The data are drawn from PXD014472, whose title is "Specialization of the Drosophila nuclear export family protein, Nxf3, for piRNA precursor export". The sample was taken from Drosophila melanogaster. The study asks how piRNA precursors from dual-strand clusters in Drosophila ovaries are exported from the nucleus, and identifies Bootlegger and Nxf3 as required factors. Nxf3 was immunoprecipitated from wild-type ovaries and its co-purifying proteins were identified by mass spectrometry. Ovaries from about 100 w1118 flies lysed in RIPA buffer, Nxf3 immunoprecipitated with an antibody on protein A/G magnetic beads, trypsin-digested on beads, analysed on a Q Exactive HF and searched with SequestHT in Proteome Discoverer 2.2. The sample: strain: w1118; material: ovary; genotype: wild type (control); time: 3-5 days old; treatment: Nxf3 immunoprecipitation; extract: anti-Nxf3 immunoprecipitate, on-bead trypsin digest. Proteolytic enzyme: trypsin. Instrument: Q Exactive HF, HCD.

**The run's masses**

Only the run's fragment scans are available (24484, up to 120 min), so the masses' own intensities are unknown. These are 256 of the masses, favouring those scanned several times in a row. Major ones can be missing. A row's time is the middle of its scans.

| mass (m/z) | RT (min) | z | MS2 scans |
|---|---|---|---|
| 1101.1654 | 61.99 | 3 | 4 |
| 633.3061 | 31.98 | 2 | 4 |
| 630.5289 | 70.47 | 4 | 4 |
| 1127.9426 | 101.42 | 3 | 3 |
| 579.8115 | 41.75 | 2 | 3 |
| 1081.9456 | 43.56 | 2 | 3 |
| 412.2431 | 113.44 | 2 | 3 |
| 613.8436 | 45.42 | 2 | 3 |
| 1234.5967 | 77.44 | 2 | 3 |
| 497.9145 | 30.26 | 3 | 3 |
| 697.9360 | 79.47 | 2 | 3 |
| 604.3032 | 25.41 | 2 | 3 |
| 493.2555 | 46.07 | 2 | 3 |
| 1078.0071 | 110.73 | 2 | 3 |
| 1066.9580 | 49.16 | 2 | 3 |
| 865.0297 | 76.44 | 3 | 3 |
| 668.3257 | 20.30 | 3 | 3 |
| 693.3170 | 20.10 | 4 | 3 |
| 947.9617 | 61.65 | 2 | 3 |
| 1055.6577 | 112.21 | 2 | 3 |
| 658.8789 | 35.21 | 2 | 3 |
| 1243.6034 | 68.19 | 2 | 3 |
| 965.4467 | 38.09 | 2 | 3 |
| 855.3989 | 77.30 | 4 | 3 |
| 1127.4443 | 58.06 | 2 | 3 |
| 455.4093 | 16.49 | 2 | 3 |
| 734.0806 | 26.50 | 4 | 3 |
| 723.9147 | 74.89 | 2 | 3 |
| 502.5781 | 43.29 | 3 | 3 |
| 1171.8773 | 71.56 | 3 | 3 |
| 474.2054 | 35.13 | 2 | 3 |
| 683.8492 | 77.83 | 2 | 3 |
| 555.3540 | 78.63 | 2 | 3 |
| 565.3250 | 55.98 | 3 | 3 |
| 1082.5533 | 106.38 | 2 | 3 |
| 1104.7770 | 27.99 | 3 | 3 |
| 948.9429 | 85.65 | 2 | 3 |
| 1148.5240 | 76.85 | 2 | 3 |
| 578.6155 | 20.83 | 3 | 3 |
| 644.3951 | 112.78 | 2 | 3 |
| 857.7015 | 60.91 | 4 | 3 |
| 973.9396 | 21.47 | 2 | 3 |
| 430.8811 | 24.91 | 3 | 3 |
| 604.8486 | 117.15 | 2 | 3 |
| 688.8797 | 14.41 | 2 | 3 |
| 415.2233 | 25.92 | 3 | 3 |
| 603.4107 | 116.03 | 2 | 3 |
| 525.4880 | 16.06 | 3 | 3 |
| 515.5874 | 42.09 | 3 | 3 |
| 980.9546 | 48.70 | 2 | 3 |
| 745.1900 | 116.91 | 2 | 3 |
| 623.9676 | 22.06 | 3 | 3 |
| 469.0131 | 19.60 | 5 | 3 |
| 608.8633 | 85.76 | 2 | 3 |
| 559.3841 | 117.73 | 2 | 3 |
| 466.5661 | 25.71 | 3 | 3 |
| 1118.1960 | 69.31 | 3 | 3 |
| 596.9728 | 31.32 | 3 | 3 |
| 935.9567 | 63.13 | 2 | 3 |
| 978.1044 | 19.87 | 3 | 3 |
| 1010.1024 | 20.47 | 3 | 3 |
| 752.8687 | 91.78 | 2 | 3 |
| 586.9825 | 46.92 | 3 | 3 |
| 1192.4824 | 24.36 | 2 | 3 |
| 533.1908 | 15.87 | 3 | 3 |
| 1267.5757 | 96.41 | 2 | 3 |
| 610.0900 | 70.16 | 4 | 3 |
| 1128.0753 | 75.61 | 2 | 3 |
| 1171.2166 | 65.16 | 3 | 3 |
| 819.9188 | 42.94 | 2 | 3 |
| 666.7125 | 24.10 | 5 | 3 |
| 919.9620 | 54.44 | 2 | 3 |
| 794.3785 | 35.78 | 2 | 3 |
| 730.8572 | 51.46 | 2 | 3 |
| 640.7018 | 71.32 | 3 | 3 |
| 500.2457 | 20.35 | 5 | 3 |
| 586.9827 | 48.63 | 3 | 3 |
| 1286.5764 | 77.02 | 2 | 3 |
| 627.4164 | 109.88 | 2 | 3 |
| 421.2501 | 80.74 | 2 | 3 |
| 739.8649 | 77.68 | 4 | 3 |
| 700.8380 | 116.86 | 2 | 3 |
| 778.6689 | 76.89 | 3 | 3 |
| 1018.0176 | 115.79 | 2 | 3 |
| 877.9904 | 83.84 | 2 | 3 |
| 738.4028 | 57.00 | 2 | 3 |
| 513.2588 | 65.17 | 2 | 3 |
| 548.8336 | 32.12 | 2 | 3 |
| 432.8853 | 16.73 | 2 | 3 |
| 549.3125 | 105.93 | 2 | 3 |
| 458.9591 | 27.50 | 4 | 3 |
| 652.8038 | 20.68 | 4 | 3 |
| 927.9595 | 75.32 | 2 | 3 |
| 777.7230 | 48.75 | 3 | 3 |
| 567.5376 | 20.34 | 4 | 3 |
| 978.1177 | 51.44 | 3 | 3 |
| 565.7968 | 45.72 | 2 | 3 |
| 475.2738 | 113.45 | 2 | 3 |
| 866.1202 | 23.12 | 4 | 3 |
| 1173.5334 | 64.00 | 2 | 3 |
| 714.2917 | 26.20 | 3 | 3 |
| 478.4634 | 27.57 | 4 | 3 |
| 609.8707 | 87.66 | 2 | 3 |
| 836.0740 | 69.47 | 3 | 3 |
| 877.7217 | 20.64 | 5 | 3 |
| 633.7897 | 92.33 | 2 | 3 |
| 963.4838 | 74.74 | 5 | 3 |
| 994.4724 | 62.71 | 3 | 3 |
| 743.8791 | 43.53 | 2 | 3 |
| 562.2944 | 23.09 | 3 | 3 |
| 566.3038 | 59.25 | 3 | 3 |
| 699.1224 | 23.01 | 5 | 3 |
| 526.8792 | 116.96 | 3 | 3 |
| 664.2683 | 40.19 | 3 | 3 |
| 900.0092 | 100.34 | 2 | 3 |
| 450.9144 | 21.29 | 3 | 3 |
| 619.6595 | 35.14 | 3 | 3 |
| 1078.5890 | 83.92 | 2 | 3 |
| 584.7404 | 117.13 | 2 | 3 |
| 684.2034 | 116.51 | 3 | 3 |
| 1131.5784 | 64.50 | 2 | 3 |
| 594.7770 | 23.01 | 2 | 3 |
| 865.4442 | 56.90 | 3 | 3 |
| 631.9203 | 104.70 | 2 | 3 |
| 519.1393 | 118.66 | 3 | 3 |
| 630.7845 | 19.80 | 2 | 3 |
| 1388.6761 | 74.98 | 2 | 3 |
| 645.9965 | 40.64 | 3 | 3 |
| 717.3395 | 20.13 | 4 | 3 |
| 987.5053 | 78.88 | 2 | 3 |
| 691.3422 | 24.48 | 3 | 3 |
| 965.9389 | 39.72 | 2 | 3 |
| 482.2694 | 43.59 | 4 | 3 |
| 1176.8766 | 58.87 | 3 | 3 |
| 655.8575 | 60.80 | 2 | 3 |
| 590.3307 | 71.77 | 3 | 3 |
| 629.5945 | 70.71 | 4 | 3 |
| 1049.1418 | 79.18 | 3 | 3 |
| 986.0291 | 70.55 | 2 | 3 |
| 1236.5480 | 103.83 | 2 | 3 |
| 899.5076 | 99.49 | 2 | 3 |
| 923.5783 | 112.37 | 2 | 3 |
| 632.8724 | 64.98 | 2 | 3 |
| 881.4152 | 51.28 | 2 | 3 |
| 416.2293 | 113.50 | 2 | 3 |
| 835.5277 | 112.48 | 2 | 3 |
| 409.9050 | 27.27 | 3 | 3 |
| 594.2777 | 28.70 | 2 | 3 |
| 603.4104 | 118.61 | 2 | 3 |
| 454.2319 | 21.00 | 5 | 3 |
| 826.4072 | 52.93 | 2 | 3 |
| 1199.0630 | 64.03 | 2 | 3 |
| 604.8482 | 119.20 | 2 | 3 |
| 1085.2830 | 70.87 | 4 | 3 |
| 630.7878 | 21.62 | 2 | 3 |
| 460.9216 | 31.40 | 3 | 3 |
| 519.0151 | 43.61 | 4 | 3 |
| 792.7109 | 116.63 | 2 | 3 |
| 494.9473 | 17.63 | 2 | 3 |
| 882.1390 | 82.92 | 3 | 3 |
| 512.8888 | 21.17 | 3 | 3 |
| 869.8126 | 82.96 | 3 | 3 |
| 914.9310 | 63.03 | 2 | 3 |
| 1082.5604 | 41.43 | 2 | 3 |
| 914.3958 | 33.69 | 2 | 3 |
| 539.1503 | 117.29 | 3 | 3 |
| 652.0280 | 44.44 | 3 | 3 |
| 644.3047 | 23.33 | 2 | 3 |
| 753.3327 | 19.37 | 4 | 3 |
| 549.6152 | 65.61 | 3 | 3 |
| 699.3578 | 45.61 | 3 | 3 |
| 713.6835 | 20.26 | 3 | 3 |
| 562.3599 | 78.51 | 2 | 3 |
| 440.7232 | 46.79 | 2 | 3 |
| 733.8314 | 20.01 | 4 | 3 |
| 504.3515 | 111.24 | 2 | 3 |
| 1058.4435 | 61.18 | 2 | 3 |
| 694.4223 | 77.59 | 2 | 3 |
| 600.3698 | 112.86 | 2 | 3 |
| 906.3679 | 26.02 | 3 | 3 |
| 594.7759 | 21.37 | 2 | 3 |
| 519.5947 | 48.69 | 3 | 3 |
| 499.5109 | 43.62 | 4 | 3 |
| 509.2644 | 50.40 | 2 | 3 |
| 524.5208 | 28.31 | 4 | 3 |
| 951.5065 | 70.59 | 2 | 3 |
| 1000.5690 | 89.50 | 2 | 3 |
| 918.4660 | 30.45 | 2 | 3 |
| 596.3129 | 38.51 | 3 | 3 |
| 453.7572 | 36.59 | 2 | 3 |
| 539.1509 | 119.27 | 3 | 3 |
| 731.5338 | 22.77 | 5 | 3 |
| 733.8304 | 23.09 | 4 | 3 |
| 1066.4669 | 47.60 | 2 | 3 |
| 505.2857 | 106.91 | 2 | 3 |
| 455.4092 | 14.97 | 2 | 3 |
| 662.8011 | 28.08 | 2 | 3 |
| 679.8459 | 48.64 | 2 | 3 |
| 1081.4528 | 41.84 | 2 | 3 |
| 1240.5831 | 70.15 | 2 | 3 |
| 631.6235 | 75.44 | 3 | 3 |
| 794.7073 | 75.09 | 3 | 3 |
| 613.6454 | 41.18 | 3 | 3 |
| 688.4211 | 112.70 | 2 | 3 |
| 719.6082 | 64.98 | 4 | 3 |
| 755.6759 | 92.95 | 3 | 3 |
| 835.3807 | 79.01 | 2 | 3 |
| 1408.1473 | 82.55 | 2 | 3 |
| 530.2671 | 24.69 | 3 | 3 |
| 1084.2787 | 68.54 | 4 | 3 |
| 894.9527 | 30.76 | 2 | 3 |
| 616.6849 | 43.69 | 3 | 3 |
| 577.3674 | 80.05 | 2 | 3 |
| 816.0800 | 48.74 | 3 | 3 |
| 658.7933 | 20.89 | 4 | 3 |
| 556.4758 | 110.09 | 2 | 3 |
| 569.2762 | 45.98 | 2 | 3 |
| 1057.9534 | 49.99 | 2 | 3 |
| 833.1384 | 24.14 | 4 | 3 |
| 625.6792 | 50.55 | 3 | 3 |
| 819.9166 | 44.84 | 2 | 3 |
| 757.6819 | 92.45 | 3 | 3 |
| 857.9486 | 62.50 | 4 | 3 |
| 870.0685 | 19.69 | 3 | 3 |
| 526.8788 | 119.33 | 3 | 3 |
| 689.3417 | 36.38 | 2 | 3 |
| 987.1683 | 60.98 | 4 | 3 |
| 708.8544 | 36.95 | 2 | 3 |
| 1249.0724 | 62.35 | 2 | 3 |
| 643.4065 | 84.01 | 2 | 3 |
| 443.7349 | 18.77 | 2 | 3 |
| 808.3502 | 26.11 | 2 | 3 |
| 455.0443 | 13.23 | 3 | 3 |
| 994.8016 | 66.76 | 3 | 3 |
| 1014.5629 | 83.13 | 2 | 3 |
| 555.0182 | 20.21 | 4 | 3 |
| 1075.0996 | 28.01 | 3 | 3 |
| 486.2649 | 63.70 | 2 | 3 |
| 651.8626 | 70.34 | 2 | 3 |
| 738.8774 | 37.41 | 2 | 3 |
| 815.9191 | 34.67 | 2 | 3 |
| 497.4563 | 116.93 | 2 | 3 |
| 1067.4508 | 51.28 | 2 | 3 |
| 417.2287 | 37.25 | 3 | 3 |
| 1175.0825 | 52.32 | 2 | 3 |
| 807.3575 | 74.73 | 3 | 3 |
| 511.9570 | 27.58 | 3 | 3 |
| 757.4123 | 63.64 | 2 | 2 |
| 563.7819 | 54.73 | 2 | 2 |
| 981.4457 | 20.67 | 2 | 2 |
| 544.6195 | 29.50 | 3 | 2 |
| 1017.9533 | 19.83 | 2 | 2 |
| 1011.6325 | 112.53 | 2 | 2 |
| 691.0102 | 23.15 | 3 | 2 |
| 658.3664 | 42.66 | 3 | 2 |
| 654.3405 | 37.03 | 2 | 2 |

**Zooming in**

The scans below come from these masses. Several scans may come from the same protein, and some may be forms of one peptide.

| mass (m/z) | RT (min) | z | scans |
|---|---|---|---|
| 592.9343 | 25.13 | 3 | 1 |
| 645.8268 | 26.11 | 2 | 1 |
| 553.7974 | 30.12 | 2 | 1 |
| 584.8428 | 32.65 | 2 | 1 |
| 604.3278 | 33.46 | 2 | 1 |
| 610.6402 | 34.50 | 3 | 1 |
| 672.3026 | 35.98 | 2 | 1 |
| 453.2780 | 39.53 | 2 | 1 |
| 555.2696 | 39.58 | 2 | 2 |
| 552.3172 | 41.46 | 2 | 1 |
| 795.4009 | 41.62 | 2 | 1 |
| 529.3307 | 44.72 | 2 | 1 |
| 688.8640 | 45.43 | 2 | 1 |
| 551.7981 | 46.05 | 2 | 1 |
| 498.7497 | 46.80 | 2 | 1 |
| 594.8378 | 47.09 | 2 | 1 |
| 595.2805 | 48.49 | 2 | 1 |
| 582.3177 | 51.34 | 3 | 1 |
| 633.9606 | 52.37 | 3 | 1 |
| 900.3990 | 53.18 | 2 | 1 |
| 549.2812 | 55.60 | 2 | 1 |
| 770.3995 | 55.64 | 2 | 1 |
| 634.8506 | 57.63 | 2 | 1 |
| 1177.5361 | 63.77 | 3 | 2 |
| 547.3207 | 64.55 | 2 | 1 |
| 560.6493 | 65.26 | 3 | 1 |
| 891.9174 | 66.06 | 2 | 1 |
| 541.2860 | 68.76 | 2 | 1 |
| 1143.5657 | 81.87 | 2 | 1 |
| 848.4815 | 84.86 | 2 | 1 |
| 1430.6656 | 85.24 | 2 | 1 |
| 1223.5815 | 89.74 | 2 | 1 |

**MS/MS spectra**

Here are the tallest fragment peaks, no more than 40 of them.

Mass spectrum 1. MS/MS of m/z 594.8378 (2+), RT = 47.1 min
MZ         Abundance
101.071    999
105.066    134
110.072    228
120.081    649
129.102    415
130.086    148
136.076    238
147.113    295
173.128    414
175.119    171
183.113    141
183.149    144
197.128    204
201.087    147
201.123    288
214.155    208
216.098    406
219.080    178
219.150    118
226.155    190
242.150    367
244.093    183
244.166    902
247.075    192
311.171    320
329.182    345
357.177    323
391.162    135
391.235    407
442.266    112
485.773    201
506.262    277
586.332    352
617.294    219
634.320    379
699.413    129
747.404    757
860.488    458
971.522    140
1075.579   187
Matched peaks:
y1 +K 147.113
y2 +P 244.166
y3 +F 391.235
y4 +D 506.262
y5 +Q 634.320
y6 +I 747.404
y7 +I 860.488
y9 +SQ 1075.579
b2 +LS 201.123
b3 +Q 329.182
b4 +I 442.266
y1-18 129.102
y1-17 130.086
y2-18 226.155
y5-17 617.294
y8-17 971.522
y8-18^2 485.773
b2-18 183.113
b3-18 311.171
a2 173.128
QI-28 internal 214.155
SQ internal 216.098
QI internal 242.150
QD internal 244.093
IQD internal 357.177
QDF internal 391.162
immonium Q 101.071
immonium F 120.081
Top hit: LSQIIQDFPK (confidence 0.99)

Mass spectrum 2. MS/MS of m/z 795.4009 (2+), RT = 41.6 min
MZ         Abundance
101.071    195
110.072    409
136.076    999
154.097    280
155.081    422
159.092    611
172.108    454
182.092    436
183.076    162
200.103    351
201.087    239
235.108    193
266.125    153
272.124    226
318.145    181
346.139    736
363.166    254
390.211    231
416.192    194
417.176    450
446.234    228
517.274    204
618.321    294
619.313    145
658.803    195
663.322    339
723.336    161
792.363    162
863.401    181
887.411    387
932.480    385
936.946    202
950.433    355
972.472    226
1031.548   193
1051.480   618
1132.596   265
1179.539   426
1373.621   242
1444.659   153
Matched peaks:
y4 446.234
y5 +A 517.274
y6 +T 618.321
y9 +SNI 932.480
y10 +V 1031.548
y11 +T 1132.596
b2 +EA 201.087
b3 +A 272.124
b9 972.472
b2-18 183.076
immonium Q 101.071
immonium W 159.092
Top hit: EAAWTVSNITAGNQK (confidence 0.99)

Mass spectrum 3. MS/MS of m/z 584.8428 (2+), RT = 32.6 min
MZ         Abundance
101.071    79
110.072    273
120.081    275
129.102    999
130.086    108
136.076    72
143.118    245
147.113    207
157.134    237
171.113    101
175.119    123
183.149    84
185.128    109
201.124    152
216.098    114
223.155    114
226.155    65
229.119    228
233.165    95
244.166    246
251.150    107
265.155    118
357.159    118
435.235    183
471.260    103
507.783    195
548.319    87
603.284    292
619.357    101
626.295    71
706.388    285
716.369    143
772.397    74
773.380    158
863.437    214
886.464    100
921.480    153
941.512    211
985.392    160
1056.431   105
Matched peaks:
y1 +K 147.113
y8 941.512
y8^2 471.260
y1-18 129.102
y1-17 130.086
immonium Q 101.071
Top hit: KVPMQPLLDK (confidence 0.60)

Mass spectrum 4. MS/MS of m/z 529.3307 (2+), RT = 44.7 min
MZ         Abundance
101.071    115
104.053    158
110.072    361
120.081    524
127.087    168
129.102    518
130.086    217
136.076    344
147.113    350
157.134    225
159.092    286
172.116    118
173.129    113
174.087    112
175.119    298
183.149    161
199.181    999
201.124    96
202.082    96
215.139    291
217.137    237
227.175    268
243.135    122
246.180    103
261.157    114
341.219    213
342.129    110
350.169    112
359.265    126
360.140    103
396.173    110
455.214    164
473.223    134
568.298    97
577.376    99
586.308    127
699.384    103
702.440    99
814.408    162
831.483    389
Matched peaks:
y1 +K 147.113
y2 +V 246.180
y3 +L 359.265
y6 +ETL 702.440
y7 +E 831.483
b2 +II 227.175
b5 +EET 586.308
y1-18 129.102
y1-17 130.086
b5-18 568.298
a2 199.181
EET-18 internal 342.129
EET internal 360.140
IEET internal 473.223
Top hit: IIEETLLVK (confidence 0.99)

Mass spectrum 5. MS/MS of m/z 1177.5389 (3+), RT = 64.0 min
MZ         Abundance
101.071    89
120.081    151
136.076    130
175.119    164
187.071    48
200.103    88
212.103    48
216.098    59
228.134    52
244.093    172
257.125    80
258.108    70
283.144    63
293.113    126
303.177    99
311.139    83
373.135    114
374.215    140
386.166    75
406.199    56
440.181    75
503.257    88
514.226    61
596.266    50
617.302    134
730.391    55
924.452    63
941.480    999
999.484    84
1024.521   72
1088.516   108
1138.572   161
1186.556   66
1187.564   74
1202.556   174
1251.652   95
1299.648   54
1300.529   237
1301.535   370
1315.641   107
Matched peaks: nothing assigned
Top hit: unassigned

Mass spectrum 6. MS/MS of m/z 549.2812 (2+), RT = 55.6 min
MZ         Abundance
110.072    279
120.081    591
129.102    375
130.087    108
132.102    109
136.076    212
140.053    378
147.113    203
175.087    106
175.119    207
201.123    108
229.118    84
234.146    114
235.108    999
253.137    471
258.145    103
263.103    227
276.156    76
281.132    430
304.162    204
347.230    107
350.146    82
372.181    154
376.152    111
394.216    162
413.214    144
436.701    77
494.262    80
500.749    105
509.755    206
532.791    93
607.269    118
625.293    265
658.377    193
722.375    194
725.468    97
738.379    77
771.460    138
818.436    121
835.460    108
Matched peaks:
y1 +K 147.113
y2 +S 234.146
y3 +L 347.230
y4 +M[Oxidation] 494.262
y6 +DI 722.375
y7 +I 835.460
b2 +DF 263.103
y1-18 129.102
y1-17 130.087
y6-64 658.377
y7-64 771.460
y7-17 818.436
a2 235.108
DIM[Oxidation] internal 376.152
immonium F 120.081
Top hit: DFIDIM[Oxidation]LSK (confidence 0.99)

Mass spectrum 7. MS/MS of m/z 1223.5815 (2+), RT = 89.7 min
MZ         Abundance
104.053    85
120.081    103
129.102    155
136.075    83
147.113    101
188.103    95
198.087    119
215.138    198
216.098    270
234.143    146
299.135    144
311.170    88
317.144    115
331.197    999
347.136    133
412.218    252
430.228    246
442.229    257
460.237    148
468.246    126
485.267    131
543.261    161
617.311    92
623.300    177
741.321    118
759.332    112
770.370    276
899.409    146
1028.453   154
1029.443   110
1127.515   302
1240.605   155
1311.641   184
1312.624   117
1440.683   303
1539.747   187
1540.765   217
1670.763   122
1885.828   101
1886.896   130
Matched peaks:
y1 +K 147.113
y2 +S 234.143
y3 +P 331.197
y4 +E 460.237
y5 +Y 623.300
y6 +F 770.370
y7 +E 899.409
y8 +E 1028.453
y9 +V 1127.515
y10 +I 1240.605
y11 +A 1311.641
y12 +E 1440.683
y13 +V 1539.747
b2 +LT 215.138
b4 +NT 430.228
y1-18 129.102
y4-18 442.229
b3-18 311.170
b4-18 412.218
b5-18 543.261
b7-17 759.332
TN-28 internal 188.103
TN-18 internal 198.087
TN internal 216.098
TNT-18 internal 299.135
TNT internal 317.144
NTM internal 347.136
immonium M 104.053
immonium F 120.081
immonium Y 136.075
Top hit: LTNTMNTMVEAIVEEFYEPSK (confidence 0.99)

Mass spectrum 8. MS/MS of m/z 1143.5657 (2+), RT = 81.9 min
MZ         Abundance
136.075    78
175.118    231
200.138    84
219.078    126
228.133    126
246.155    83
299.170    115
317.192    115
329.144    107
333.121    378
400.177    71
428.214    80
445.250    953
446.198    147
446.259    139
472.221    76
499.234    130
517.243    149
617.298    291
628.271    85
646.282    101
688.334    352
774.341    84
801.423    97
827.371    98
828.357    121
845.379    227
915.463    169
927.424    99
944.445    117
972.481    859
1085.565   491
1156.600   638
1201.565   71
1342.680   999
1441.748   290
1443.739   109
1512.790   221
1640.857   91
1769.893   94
Matched peaks:
y1 +R 175.118
y2 +A 246.155
y3 +A 317.192
y5 +GA 445.250
y7 +GD 617.298
y8 +A 688.334
y9 +I 801.423
y10 +N 915.463
y11 +G 972.481
y12 +L 1085.565
y13 +A 1156.600
y14 +W 1342.680
y15 +V 1441.748
y16 +A 1512.790
y17 +Q 1640.857
y18 +E 1769.893
b2 +SM 219.078
b3 +N 333.121
b5 +LA 517.243
b6 +E 646.282
b7 +Q 774.341
b8 +A 845.379
b9 +V 944.445
b11 +WA 1201.565
b5-18 499.234
b6-18 628.271
b8-18 827.371
b8-17 828.357
b9-17 927.424
NL-28 internal 200.138
NL internal 228.133
NLA internal 299.170
AEQ internal 329.144
NLAE internal 428.214
Top hit: SMNLAEQAVWALGNIAGDGAAAR (confidence 0.99)

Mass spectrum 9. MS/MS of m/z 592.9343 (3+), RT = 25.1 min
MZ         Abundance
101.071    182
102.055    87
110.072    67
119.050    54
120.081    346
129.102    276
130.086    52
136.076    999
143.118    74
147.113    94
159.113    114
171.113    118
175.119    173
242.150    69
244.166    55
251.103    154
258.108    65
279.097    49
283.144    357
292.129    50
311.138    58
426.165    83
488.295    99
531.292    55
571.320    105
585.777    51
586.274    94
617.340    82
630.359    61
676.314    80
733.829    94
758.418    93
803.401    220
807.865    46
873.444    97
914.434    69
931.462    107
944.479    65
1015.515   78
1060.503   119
Matched peaks:
y1 +R 175.119
y4 +GQK 488.295
y5 +E 617.340
y7 +GE 803.401
y8 +Q 931.462
y9 +E 1060.503
y11^2 +YQ 676.314
y12^2 +D 733.829
b2 +YF 311.138
b3 +D 426.165
y8-17 914.434
y10-18^2 585.777
y10-17^2 586.274
a2 283.144
DY-28 internal 251.103
QE internal 258.108
DY internal 279.097
YQ internal 292.129
immonium Q 101.071
immonium E 102.055
immonium F 120.081
immonium Y 136.076
Top hit: YFDYQEQGEEGQKR (confidence 0.99)

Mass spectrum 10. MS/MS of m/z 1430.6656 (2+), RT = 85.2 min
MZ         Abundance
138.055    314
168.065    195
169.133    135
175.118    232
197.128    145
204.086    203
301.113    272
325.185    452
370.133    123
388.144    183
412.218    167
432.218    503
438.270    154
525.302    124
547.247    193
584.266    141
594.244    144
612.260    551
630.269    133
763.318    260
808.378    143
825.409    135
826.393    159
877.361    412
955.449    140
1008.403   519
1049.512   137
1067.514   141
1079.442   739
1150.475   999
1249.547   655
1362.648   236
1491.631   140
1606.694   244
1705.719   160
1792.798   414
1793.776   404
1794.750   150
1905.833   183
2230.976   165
Matched peaks:
y1 +R 175.118
y3 +QE 432.218
y4 +D 547.247
y6 +SE 763.318
y7 +N 877.361
y8 +M 1008.403
y9 +A 1079.442
y10 +A 1150.475
y11 +V 1249.547
y12 +I 1362.648
y14 +DE 1606.694
y16 +SV 1792.798
y19^2 +VQ[Deamidated]L 1067.514
b6 630.269
b8 +PV 826.393
b9 +Q[Deamidated] 955.449
b6-18 612.260
b8-18 808.378
PV-28 internal 169.133
PV internal 197.128
N[Deamidated]GQ internal 301.113
N[Deamidated]GQS internal 388.144
QSPV internal 412.218
Top hit: ELN[Deamidated]GQSPVQ[Deamidated]LSVDEIVAAMNSEDQER (confidence 0.95)

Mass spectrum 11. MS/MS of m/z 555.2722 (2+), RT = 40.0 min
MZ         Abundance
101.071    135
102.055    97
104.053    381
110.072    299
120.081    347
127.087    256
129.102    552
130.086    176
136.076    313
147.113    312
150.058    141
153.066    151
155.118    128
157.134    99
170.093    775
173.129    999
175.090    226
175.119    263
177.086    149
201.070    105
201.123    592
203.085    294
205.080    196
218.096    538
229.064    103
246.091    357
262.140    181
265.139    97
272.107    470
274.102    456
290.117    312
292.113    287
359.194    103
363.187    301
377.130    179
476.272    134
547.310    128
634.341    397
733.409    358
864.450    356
Matched peaks:
y1 +K 147.113
y2 +D 262.140
y3 +T 363.187
y4 +L 476.272
y5 +A 547.310
y6 +S 634.341
y7 +V 733.409
y8 +M 864.450
b2 +NM 246.091
b3 +M 377.130
y1-18 129.102
y1-17 130.086
b2-17 229.064
a2 218.096
immonium M 104.053
Top hit: NMMVSALTDK (confidence 0.99)

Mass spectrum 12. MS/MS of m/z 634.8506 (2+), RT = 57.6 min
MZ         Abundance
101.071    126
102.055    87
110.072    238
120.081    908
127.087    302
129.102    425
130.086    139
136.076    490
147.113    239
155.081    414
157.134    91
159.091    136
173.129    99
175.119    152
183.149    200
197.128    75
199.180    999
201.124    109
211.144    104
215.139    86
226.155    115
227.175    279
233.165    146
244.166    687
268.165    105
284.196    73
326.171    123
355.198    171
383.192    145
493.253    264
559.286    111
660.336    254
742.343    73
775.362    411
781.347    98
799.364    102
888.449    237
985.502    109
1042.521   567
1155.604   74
Matched peaks:
y1 +K 147.113
y2 +P 244.166
y4 +WE 559.286
y5 +T 660.336
y6 +D 775.362
y7 +L 888.449
y8 +P 985.502
y8^2 493.253
y9 +G 1042.521
y10 +L 1155.604
b2 +LL 227.175
b3 +G 284.196
y1-18 129.102
y1-17 130.086
y2-18 226.155
y3-18 355.198
a2 199.180
GP-28 internal 127.087
GP internal 155.081
PL-28 internal 183.149
PL internal 211.144
LGP internal 268.165
PLD internal 326.171
GPLD internal 383.192
PLDTWE internal 742.343
immonium E 102.055
immonium W 159.091
Top hit: LLGPLDTWEPK (confidence 0.99)

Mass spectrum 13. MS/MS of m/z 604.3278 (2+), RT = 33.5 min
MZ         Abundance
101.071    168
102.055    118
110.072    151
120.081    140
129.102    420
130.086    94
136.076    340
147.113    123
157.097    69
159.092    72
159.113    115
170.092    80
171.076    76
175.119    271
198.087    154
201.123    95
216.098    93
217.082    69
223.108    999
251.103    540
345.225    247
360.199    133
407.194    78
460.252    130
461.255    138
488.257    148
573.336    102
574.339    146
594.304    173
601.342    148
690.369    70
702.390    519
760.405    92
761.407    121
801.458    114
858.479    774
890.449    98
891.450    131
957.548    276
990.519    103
Matched peaks:
y1 +R 175.119
y3 +GQ 360.199
y4 +Q 488.257
y5 +L 601.342
y6 +T 702.390
y7 +V 801.458
y8 +G 858.479
y9 +V 957.548
b2 +SY 251.103
b4 +VG 407.194
a2 223.108
VG-28 internal 129.102
VG internal 157.097
VT internal 201.123
immonium Q 101.071
immonium Y 136.076
Top hit: SYVGVTLQGQR (confidence 0.99)

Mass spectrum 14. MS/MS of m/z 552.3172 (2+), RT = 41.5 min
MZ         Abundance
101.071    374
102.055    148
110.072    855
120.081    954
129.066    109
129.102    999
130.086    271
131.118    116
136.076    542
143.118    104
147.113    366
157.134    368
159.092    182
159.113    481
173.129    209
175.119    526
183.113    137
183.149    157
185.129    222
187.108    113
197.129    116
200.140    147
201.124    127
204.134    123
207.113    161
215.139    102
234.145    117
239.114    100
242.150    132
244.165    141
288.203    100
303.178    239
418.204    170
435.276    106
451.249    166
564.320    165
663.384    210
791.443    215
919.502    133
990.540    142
Matched peaks:
y1 +R 175.119
y3 +LF 435.276
y4 +E 564.320
y5 +V 663.384
y6 +Q 791.443
y7 +Q 919.502
y8 +A 990.540
b2 +IA 185.129
y7-18^2 451.249
a2 157.134
immonium Q 101.071
immonium E 102.055
immonium F 120.081
Top hit: IAQQVELFR (confidence 0.99)

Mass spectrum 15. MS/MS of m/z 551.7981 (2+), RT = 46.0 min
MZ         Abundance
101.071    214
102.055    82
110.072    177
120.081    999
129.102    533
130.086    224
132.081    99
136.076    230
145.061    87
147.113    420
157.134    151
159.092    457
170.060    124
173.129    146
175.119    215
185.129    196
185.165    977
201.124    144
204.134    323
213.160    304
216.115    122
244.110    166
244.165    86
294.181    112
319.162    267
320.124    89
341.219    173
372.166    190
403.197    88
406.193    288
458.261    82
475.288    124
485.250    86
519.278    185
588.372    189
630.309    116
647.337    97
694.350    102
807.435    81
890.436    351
Matched peaks:
y1 +K 147.113
y2 +G 204.134
y3 +N[Deamidated] 319.162
y4 +S 406.193
y5 +L 519.278
y6 +Q 647.337
y8 +GW 890.436
b2 +VL 213.160
y1-18 129.102
y1-17 130.086
y6-17 630.309
a2 185.165
LS-28 internal 173.129
LS internal 201.124
GW-28 internal 216.115
GW internal 244.110
GWQ internal 372.166
LGWQ internal 485.250
immonium Q 101.071
immonium W 159.092
Top hit: VLGWQLSN[Deamidated]GK (confidence 0.99)

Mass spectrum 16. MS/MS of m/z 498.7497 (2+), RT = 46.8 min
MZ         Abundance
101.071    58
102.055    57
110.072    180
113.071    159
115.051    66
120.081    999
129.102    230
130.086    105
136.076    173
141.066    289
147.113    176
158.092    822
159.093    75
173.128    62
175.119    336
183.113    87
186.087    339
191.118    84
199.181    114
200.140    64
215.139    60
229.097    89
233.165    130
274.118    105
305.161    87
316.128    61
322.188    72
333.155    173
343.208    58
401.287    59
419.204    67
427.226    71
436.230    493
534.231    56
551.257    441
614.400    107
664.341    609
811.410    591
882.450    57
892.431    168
Matched peaks:
y1 +R 175.119
y2 +F 322.188
y3 +N 436.230
y4 +D 551.257
y5 +L 664.341
y6 +F 811.410
y7 +A 882.450
b2 +NA 186.087
b3 +F 333.155
y3-17 419.204
y4-17 534.231
b3-17 316.128
a2 158.092
a3 305.161
immonium F 120.081
Top hit: NAFLDNFR (confidence 0.99)

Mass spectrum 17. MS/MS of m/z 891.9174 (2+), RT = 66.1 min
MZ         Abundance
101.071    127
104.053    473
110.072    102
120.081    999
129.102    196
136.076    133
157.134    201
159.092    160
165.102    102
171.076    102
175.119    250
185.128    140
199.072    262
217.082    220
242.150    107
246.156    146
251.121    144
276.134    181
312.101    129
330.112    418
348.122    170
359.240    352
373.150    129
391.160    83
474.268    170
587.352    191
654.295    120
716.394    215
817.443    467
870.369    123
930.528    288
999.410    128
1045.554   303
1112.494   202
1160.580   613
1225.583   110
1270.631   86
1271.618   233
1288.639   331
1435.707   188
Matched peaks:
y1 +R 175.119
y2 +A 246.156
y3 +I 359.240
y4 +D 474.268
y5 +L 587.352
y6 +E 716.394
y7 +T 817.443
y8 +L 930.528
y9 +D 1045.554
y10 +D 1160.580
y11 +Q 1288.639
y12 +F 1435.707
b2 +ES 217.082
b3 +M 348.122
y11-18 1270.631
y11-17 1271.618
b2-18 199.072
b3-18 330.112
IA-28 internal 157.134
IA internal 185.128
FQ internal 276.134
FQD internal 391.160
immonium Q 101.071
immonium M 104.053
immonium F 120.081
Top hit: ESMFQDDLTELDIAR (confidence 0.99)

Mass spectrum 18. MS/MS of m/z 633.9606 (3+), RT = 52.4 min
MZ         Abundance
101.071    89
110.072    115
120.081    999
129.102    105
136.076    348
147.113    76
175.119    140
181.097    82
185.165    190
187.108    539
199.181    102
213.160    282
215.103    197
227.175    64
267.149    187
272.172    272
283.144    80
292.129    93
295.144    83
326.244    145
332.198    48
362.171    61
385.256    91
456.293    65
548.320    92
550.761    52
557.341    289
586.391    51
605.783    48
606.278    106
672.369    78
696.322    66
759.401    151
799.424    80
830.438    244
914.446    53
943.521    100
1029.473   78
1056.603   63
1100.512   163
Matched peaks:
y1 +R 175.119
y2 +P 272.172
y3 +I 385.256
y4 +Y 548.320
y6 +NH 799.424
y7 +D 914.446
y8 +D 1029.473
y9 +A 1100.512
y9^2 550.761
y11^2 +YQ 696.322
b2 +DV 215.103
b3 +F 362.171
y10-18^2 605.783
y10-17^2 606.278
a2 187.108
FF-28 internal 267.149
YQ internal 292.129
FF internal 295.144
immonium Q 101.071
immonium H 110.072
immonium F 120.081
immonium Y 136.076
Top hit: DVFFYQADDNHYIPR (confidence 0.99)

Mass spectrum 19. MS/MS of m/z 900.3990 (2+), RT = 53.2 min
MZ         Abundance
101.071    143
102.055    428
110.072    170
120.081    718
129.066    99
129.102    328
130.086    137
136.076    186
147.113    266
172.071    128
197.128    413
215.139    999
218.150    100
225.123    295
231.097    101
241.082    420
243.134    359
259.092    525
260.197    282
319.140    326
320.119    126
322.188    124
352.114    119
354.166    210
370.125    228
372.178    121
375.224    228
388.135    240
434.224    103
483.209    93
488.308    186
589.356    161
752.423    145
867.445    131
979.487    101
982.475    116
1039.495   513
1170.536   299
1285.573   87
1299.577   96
Matched peaks:
y1 +K 147.113
y2 +L 260.197
y3 +D 375.224
y4 +L 488.308
y5 +T 589.356
y6 +Y 752.423
y7 +D 867.445
y7^2 434.224
y8 +D 982.475
y9 +G 1039.495
y10 +M 1170.536
y11 +E 1299.577
b2 +EI 243.134
b3 +E 372.178
y1-18 129.102
y1-17 130.086
b2-18 225.123
b3-18 354.166
b4-18 483.209
a1 102.055
a2 215.139
EE-28 internal 231.097
EE-18 internal 241.082
EE internal 259.092
EEE-18 internal 370.125
EEE internal 388.135
immonium Y 136.076
Top hit: EIEEEMGDDYTLDLK (confidence 0.99)

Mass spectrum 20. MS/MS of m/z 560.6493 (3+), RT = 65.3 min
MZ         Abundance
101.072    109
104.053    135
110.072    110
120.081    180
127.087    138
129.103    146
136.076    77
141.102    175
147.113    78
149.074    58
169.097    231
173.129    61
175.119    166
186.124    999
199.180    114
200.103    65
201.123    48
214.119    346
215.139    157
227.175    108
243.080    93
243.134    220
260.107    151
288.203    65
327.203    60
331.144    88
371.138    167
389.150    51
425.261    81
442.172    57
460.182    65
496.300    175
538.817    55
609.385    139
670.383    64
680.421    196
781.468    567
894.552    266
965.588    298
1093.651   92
Matched peaks:
y1 +R 175.119
y2 +L 288.203
y3 +H 425.261
y4 +A 496.300
y5 +L 609.385
y6 +A 680.421
y7 +T 781.468
y8 +I 894.552
y9 +A 965.588
y10 +Q 1093.651
b2 +NV 214.119
b3 +I 327.203
y10-17^2 538.817
a2 186.124
QA internal 200.103
IT internal 215.139
IE internal 243.134
MQ internal 260.107
MQA internal 331.144
EMQ-18 internal 371.138
EMQ internal 389.150
immonium Q 101.072
immonium M 104.053
immonium H 110.072
Top hit: NVIEMQAITALAHLR (confidence 0.99)

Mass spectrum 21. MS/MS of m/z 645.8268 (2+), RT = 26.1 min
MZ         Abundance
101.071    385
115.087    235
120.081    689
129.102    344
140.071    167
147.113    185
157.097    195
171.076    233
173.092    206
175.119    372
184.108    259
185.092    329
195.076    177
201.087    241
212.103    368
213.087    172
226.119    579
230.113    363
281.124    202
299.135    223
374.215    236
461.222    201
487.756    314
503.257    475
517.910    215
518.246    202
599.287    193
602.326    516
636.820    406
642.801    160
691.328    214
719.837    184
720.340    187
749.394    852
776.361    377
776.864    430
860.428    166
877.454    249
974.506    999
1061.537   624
Matched peaks:
y1 +R 175.119
y3 +QA 374.215
y4 +E 503.257
y5 +V 602.326
y6 +F 749.394
y7 +Q 877.454
y8 +P 974.506
y8^2 487.756
y9 +S 1061.537
b2 +QT 230.113
y7-17 860.428
b2-18 212.103
b2-17 213.087
b3-18 299.135
a1 101.071
precursor-18^2 636.820
SP-28 internal 157.097
SP internal 185.092
PQ internal 226.119
immonium F 120.081
Top hit: QTSPQFVEQAR (confidence 0.99)

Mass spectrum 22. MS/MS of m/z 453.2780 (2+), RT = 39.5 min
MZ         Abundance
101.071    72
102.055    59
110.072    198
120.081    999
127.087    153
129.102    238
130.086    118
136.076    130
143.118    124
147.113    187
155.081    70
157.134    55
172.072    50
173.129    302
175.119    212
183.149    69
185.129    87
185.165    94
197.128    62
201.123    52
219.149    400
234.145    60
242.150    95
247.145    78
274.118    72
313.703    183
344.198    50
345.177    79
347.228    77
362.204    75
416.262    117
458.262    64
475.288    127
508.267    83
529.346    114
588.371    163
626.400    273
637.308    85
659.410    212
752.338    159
Matched peaks:
y1 +K 147.113
y2 +S 234.145
y3 +Q 362.204
y4 +L 475.288
y5 +L 588.371
y6 +A 659.410
b2 +FV 247.145
y1-18 129.102
y1-17 130.086
y3-17 345.177
y4-17 458.262
a2 219.149
AL-28 internal 157.134
AL internal 185.129
LQ internal 242.150
immonium Q 101.071
immonium F 120.081
Top hit: FVALLQSK (confidence 0.99)

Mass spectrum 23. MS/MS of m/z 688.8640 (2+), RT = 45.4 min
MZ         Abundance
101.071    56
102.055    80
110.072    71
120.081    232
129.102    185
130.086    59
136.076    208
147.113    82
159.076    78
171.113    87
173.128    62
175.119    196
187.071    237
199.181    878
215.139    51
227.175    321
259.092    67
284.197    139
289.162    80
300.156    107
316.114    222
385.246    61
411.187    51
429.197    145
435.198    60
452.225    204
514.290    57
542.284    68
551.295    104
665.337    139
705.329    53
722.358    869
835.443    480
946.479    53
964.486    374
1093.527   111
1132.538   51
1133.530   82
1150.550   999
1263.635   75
Matched peaks:
y1 +R 175.119
y2 +N 289.162
y3 +Y 452.225
y4 +V 551.295
y5 +N 665.337
y6 +G 722.358
y7 +I 835.443
y8 +E 964.486
y9 +E 1093.527
y10 +G 1150.550
y11 +L 1263.635
b2 +LL 227.175
b3 +G 284.197
b5 +EE 542.284
y3-17 435.198
y6-17 705.329
y8-18 946.479
y10-18 1132.538
y10-17 1133.530
a2 199.181
a5 514.290
GE-28 internal 159.076
LG internal 171.113
GE internal 187.071
EE internal 259.092
LGE internal 300.156
GEE internal 316.114
LGEE internal 429.197
immonium E 102.055
immonium Y 136.076
Top hit: LLGEEIGNVYNR (confidence 0.99)

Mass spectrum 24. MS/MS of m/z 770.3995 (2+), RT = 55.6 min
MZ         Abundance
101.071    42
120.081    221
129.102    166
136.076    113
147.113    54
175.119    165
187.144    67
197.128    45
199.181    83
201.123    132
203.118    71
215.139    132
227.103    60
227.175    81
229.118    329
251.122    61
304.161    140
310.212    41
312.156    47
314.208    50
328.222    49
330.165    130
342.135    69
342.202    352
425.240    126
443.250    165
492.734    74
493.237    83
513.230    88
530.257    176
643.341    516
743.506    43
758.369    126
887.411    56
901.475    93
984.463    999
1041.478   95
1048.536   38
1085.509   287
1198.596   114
Matched peaks:
y1 +R 175.119
y2 +E 304.161
y4 +PE 530.257
y5 +L 643.341
y6 +D 758.369
y7 +E 887.411
y8 +P 984.463
y8^2 492.734
y9 +T 1085.509
y10 +L 1198.596
b2 +ID 229.118
b3 +I 342.202
y4-17 513.230
a2 201.123
a3 314.208
LT-28 internal 187.144
LT-18 internal 197.128
IL-28 internal 199.181
LT internal 215.139
PE internal 227.103
IL internal 227.175
ILT-18 internal 310.212
ILT internal 328.222
DILT internal 443.250
y8^2 13C 493.237
Top hit: IDILTPEDLPEER (confidence 0.99)

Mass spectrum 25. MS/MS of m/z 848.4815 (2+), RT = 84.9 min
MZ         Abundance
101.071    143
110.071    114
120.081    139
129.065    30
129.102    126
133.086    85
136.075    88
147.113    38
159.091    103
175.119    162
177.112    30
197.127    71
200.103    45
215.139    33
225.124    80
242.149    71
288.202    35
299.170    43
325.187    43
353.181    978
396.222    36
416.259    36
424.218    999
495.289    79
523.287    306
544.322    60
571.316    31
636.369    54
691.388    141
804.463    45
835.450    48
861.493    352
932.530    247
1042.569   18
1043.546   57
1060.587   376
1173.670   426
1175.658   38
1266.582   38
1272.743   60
Matched peaks:
y1 +R 175.119
y2 +L 288.202
y3 +Q 416.259
y4 +Q 544.322
y5 +F 691.388
y6 +I 804.463
y7 +G 861.493
y8 +A 932.530
y9 +Q 1060.587
y10 +I 1173.670
y11 +V 1272.743
b2 +[Gln->pyro-Glu]-QI 225.124
b3 +Q 353.181
b4 +A 424.218
b5 +V 523.287
b6 +I 636.369
a2 197.127
a3 325.187
a4 396.222
a5 495.289
AG internal 129.065
QA internal 200.103
IQ internal 242.149
QAV internal 299.170
immonium Q 101.071
immonium F 120.081
Top hit: [Gln->pyro-Glu]-QIQAVIQAGIFQQLR (confidence 0.99)

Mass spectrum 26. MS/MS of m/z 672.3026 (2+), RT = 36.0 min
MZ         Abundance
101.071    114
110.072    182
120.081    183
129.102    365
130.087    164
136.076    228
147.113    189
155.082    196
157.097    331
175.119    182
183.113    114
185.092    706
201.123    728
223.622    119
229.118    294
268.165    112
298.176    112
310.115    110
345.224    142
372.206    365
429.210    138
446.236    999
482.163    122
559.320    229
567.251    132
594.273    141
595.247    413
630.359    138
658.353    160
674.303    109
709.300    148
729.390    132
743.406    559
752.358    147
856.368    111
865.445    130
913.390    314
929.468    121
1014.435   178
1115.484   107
Matched peaks:
y1 +K 147.113
y6 594.273
y7 +D 709.300
y8 +F 856.368
y9 +G 913.390
y10 +T 1014.435
y11 +T 1115.484
b2 +DL 229.118
y1-18 129.102
y1-17 130.087
a2 201.123
immonium F 120.081
Top hit: DLTTGFDSSTGDK (confidence 0.99)

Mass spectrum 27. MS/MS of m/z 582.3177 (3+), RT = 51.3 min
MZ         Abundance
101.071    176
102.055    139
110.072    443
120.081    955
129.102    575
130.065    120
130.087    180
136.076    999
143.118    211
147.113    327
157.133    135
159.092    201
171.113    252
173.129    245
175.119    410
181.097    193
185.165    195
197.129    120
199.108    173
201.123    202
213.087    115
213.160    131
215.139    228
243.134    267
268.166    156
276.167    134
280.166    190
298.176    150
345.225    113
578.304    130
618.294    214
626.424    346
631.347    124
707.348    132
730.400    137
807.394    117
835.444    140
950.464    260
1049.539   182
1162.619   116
Matched peaks:
y1 +R 175.119
y4 +QQF 578.304
y5 +E 707.348
y6 +K 835.444
y7 +D 950.464
y8 +V 1049.539
y9 +L 1162.619
y10^2 +V 631.347
y12^2 +PT 730.400
GIP internal 268.166
PTV-18 internal 280.166
PTV internal 298.176
immonium Q 101.071
immonium E 102.055
immonium F 120.081
Top hit: NGIPTVLVDKEQQFR picked at isotope +1 (confidence 0.60); alternatively N[Deamidated]GIPTVLVDKEQQFR (confidence 0.35)
The extra dalton could be deamidation or an isotope peak.

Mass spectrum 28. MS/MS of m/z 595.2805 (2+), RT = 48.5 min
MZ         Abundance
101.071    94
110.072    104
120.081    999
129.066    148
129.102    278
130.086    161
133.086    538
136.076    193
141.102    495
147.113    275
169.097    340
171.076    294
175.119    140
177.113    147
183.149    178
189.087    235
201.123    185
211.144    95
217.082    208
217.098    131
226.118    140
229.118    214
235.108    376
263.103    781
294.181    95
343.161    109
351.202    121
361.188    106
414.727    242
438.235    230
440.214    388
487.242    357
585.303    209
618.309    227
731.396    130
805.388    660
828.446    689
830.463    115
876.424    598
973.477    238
Matched peaks:
y1 +K 147.113
y2 +F 294.181
y3 +G 351.202
y4 +S 438.235
y5 +F 585.303
y7 +GY 805.388
y8 +A 876.424
y9 +P 973.477
y9^2 487.242
b2 +TD 217.082
y1-18 129.102
y1-17 130.086
a2 189.087
AG-28 internal 101.071
AG internal 129.066
PA-28 internal 141.102
PA internal 169.097
FS-18 internal 217.098
PAG internal 226.118
FS internal 235.108
immonium F 120.081
immonium Y 136.076
Top hit: TDPAGYFSGFK (confidence 0.99)

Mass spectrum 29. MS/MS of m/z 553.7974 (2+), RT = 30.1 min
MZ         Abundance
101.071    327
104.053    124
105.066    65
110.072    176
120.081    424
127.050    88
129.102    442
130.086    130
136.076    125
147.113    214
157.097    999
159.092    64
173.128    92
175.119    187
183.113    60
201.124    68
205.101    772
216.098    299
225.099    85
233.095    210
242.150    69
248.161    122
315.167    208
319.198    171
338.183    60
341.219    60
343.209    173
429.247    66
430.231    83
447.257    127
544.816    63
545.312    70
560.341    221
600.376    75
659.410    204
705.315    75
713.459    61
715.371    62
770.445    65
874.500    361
Matched peaks:
y1 +K 147.113
y2 +T 248.161
y3 +A 319.198
y4 +Q 447.257
y5 +L 560.341
y6 +V 659.410
y8 +SQ 874.500
b2 +TM 233.095
y1-18 129.102
y1-17 130.086
y4-18 429.247
y4-17 430.231
y7-17 770.445
a2 205.101
SQV internal 315.167
QVL internal 341.219
immonium Q 101.071
immonium M 104.053
Top hit: TMSQVLQATK (confidence 0.99)

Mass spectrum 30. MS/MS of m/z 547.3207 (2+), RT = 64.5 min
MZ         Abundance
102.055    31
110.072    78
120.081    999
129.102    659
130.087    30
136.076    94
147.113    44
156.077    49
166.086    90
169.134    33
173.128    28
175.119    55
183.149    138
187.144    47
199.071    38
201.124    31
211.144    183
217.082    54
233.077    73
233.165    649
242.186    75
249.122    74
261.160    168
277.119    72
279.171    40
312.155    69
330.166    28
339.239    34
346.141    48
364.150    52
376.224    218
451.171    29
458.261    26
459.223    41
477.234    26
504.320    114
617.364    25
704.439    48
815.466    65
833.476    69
Matched peaks:
y1 +F 166.086
y2 +L 279.171
y3 +P 376.224
y4 +K 504.320
y6 +SI 704.439
y7 +E 833.476
b2 +LF 261.160
b4 +ES 477.234
b7 +IKP 815.466
b4-18 459.223
a2 233.165
SI-28 internal 173.128
PL-28 internal 183.149
ES-18 internal 199.071
SI internal 201.124
PL internal 211.144
ES internal 217.082
IK internal 242.186
FE-28 internal 249.122
FE internal 277.119
ESI-18 internal 312.155
ESI internal 330.166
IKP internal 339.239
FES-18 internal 346.141
FES internal 364.150
ESIK internal 458.261
immonium E 102.055
immonium F 120.081
Top hit: LFESIKPLF (confidence 0.99)

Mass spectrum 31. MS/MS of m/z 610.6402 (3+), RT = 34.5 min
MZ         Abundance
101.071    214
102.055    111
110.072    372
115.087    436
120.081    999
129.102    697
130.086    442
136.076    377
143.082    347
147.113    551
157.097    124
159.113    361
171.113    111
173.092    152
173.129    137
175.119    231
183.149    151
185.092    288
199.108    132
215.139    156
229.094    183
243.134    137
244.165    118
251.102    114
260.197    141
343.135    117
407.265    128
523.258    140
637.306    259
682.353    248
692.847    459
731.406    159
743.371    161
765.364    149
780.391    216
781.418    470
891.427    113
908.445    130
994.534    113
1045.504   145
Matched peaks:
y1 +K 147.113
y2 +L 260.197
y3 +F 407.265
y7 780.391
y8 +Q 908.445
y9 +H 1045.504
y9^2 523.258
y12^2 +PLE 692.847
y13^2 +T 743.371
b2 +AA 143.082
y1-18 129.102
y1-17 130.086
y8-17 891.427
a2 115.087
TP-28 internal 171.113
AT internal 173.092
TP internal 199.108
LE-28 internal 215.139
LE internal 243.134
immonium Q 101.071
immonium E 102.055
immonium H 110.072
immonium F 120.081
Top hit: AATTTPLEHQGNSDFLK (confidence 0.99)

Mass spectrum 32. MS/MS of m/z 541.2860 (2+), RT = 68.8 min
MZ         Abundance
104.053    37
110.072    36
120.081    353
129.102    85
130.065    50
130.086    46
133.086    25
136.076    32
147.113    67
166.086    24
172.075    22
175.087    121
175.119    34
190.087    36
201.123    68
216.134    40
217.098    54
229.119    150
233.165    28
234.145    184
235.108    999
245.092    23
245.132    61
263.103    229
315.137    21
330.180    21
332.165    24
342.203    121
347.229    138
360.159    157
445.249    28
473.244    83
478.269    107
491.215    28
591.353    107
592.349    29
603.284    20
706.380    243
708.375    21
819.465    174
Against scan 6, the neutral mass is about 15.99 Da lighter. Recurring here: scan 6's b2, y1, y2 and y3. Shifted by that mass: that scan's y4 to 478.269, y6 to 706.380, y7 to 819.465.
Matched peaks:
y1 +K 147.113
y2 +S 234.145
y3 +L 347.229
y4 +M 478.269
y5 +I 591.353
y6 +D 706.380
y7 +I 819.465
b2 +DF 263.103
b4 +ID 491.215
y1-18 129.102
y1-17 130.086
y2-18 216.134
b2-18 245.092
a2 235.108
LS internal 201.123
ID internal 229.119
IM internal 245.132
MLS internal 332.165
IDI internal 342.203
DIM internal 360.159
IMLS internal 445.249
IDIM internal 473.244
immonium M 104.053
immonium F 120.081
Top hit: DFIDIMLSK (confidence 0.99)

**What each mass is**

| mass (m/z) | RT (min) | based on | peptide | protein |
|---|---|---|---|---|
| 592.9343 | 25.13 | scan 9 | YFDYQEQGEEGQKR | Arpc2 |
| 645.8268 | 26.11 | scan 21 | QTSPQFVEQAR | Nup93-1 |
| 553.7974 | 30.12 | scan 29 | TMSQVLQATK | Nup93-1 |
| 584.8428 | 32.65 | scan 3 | KVPMQPLLDK (uncertain) | Non1, if the peptide is right |
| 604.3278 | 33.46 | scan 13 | SYVGVTLQGQR | Nup93-1 |
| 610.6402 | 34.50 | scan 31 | AATTTPLEHQGNSDFLK | uex |
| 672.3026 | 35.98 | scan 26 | DLTTGFDSSTGDK | Pgm2a |
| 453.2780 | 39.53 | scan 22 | FVALLQSK | Pen |
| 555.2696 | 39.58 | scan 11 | NMMVSALTDK | gammaTub37C |
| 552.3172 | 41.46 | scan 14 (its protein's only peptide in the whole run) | IAQQVELFR | alpha-Cat (rests on one peptide) |
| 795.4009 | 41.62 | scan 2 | EAAWTVSNITAGNQK | Pen |
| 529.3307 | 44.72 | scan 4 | IIEETLLVK | Arpc2 |
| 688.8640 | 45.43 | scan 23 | LLGEEIGNVYNR | uex |
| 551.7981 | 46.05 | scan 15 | VLGWQLSN[Deamidated]GK | Glycogen debranching enzyme (C7LAB1) |
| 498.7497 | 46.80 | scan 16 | NAFLDNFR | gammaTub37C |
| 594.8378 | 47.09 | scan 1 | LSQIIQDFPK | Non1 |
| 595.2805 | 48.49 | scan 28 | TDPAGYFSGFK | Prosalpha1 |
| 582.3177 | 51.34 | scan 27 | NGIPTVLVDKEQQFR picked at isotope +1 (uncertain) | uex |
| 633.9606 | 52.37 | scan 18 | DVFFYQADDNHYIPR | gammaTub37C |
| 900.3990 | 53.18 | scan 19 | EIEEEMGDDYTLDLK | Non1 |
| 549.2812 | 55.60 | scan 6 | DFIDIM[Oxidation]LSK | Non1 |
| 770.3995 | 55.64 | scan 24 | IDILTPEDLPEER | Non1 |
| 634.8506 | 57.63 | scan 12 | LLGPLDTWEPK | Glycogen debranching enzyme (C7LAB1) |
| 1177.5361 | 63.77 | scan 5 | no label | - |
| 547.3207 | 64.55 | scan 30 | LFESIKPLF | Non1 |
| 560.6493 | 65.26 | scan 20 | NVIEMQAITALAHLR | Non1 |
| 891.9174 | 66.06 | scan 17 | ESMFQDDLTELDIAR | gammaTub37C |
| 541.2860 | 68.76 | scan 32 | DFIDIMLSK | Non1 |
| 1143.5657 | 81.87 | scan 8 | SMNLAEQAVWALGNIAGDGAAAR | Pen |
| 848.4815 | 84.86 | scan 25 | [Gln->pyro-Glu]-QIQAVIQAGIFQQLR | Pen |
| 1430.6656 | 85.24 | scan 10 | ELN[Deamidated]GQSPVQ[Deamidated]LSVDEIVAAMNSEDQER | Pen |
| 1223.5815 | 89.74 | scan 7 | LTNTMNTMVEAIVEEFYEPSK | Pgm2a |

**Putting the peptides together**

- Scans 1, 6, 19, 20, 24, 30 and 32: 6 peptides of Nucleolar GTP-binding protein 1 (Non1, Q9V411). These scans cover residues 17-25, 62-71, 234-248, 271-279, 291-303 and 402-416 of its 652 residues. Scan 3 may belong here too.
- Scans 2, 8, 10, 22 and 25: 5 peptides of Importin subunit alpha (Pen, P52295). These scans cover residues 60-85, 160-190 and 343-372 of its 522 residues.
- Scans 4 and 9: 2 peptides of Actin-related protein 2/3 complex subunit 2 (Arpc2, Q9VIM5). These scans cover residues 10-18 and 128-141 of its 301 residues.
- Scans 7 and 26: 2 peptides of AT28824p (Pgm2a, Q86NU8). These scans cover residues 550-562 and 614-634 of its 642 residues.
- Scans 11, 16, 17 and 18: 4 peptides of Tubulin gamma-2 chain (gammaTub37C, P42271). These scans cover residues 49-63, 303-312, 403-410 and 412-426 of its 457 residues.
- Scans 12 and 15: 2 peptides of Glycogen debranching enzyme (CG9485-RB, C7LAB1). These scans cover residues 165-174 and 257-267 of its 1640 residues.
- Scans 13, 21 and 29: 3 peptides of Nuclear pore complex protein Nup93-1 (Nup93-1, Q9XZ06). These scans cover residues 29-38, 242-252 and 288-298 of its 823 residues.
- Scans 23, 27 and 31: 3 peptides of Unextended protein (uex, A0A0B7P9G0). These scans cover residues 72-86, 160-176 and 330-341 of its 834 residues.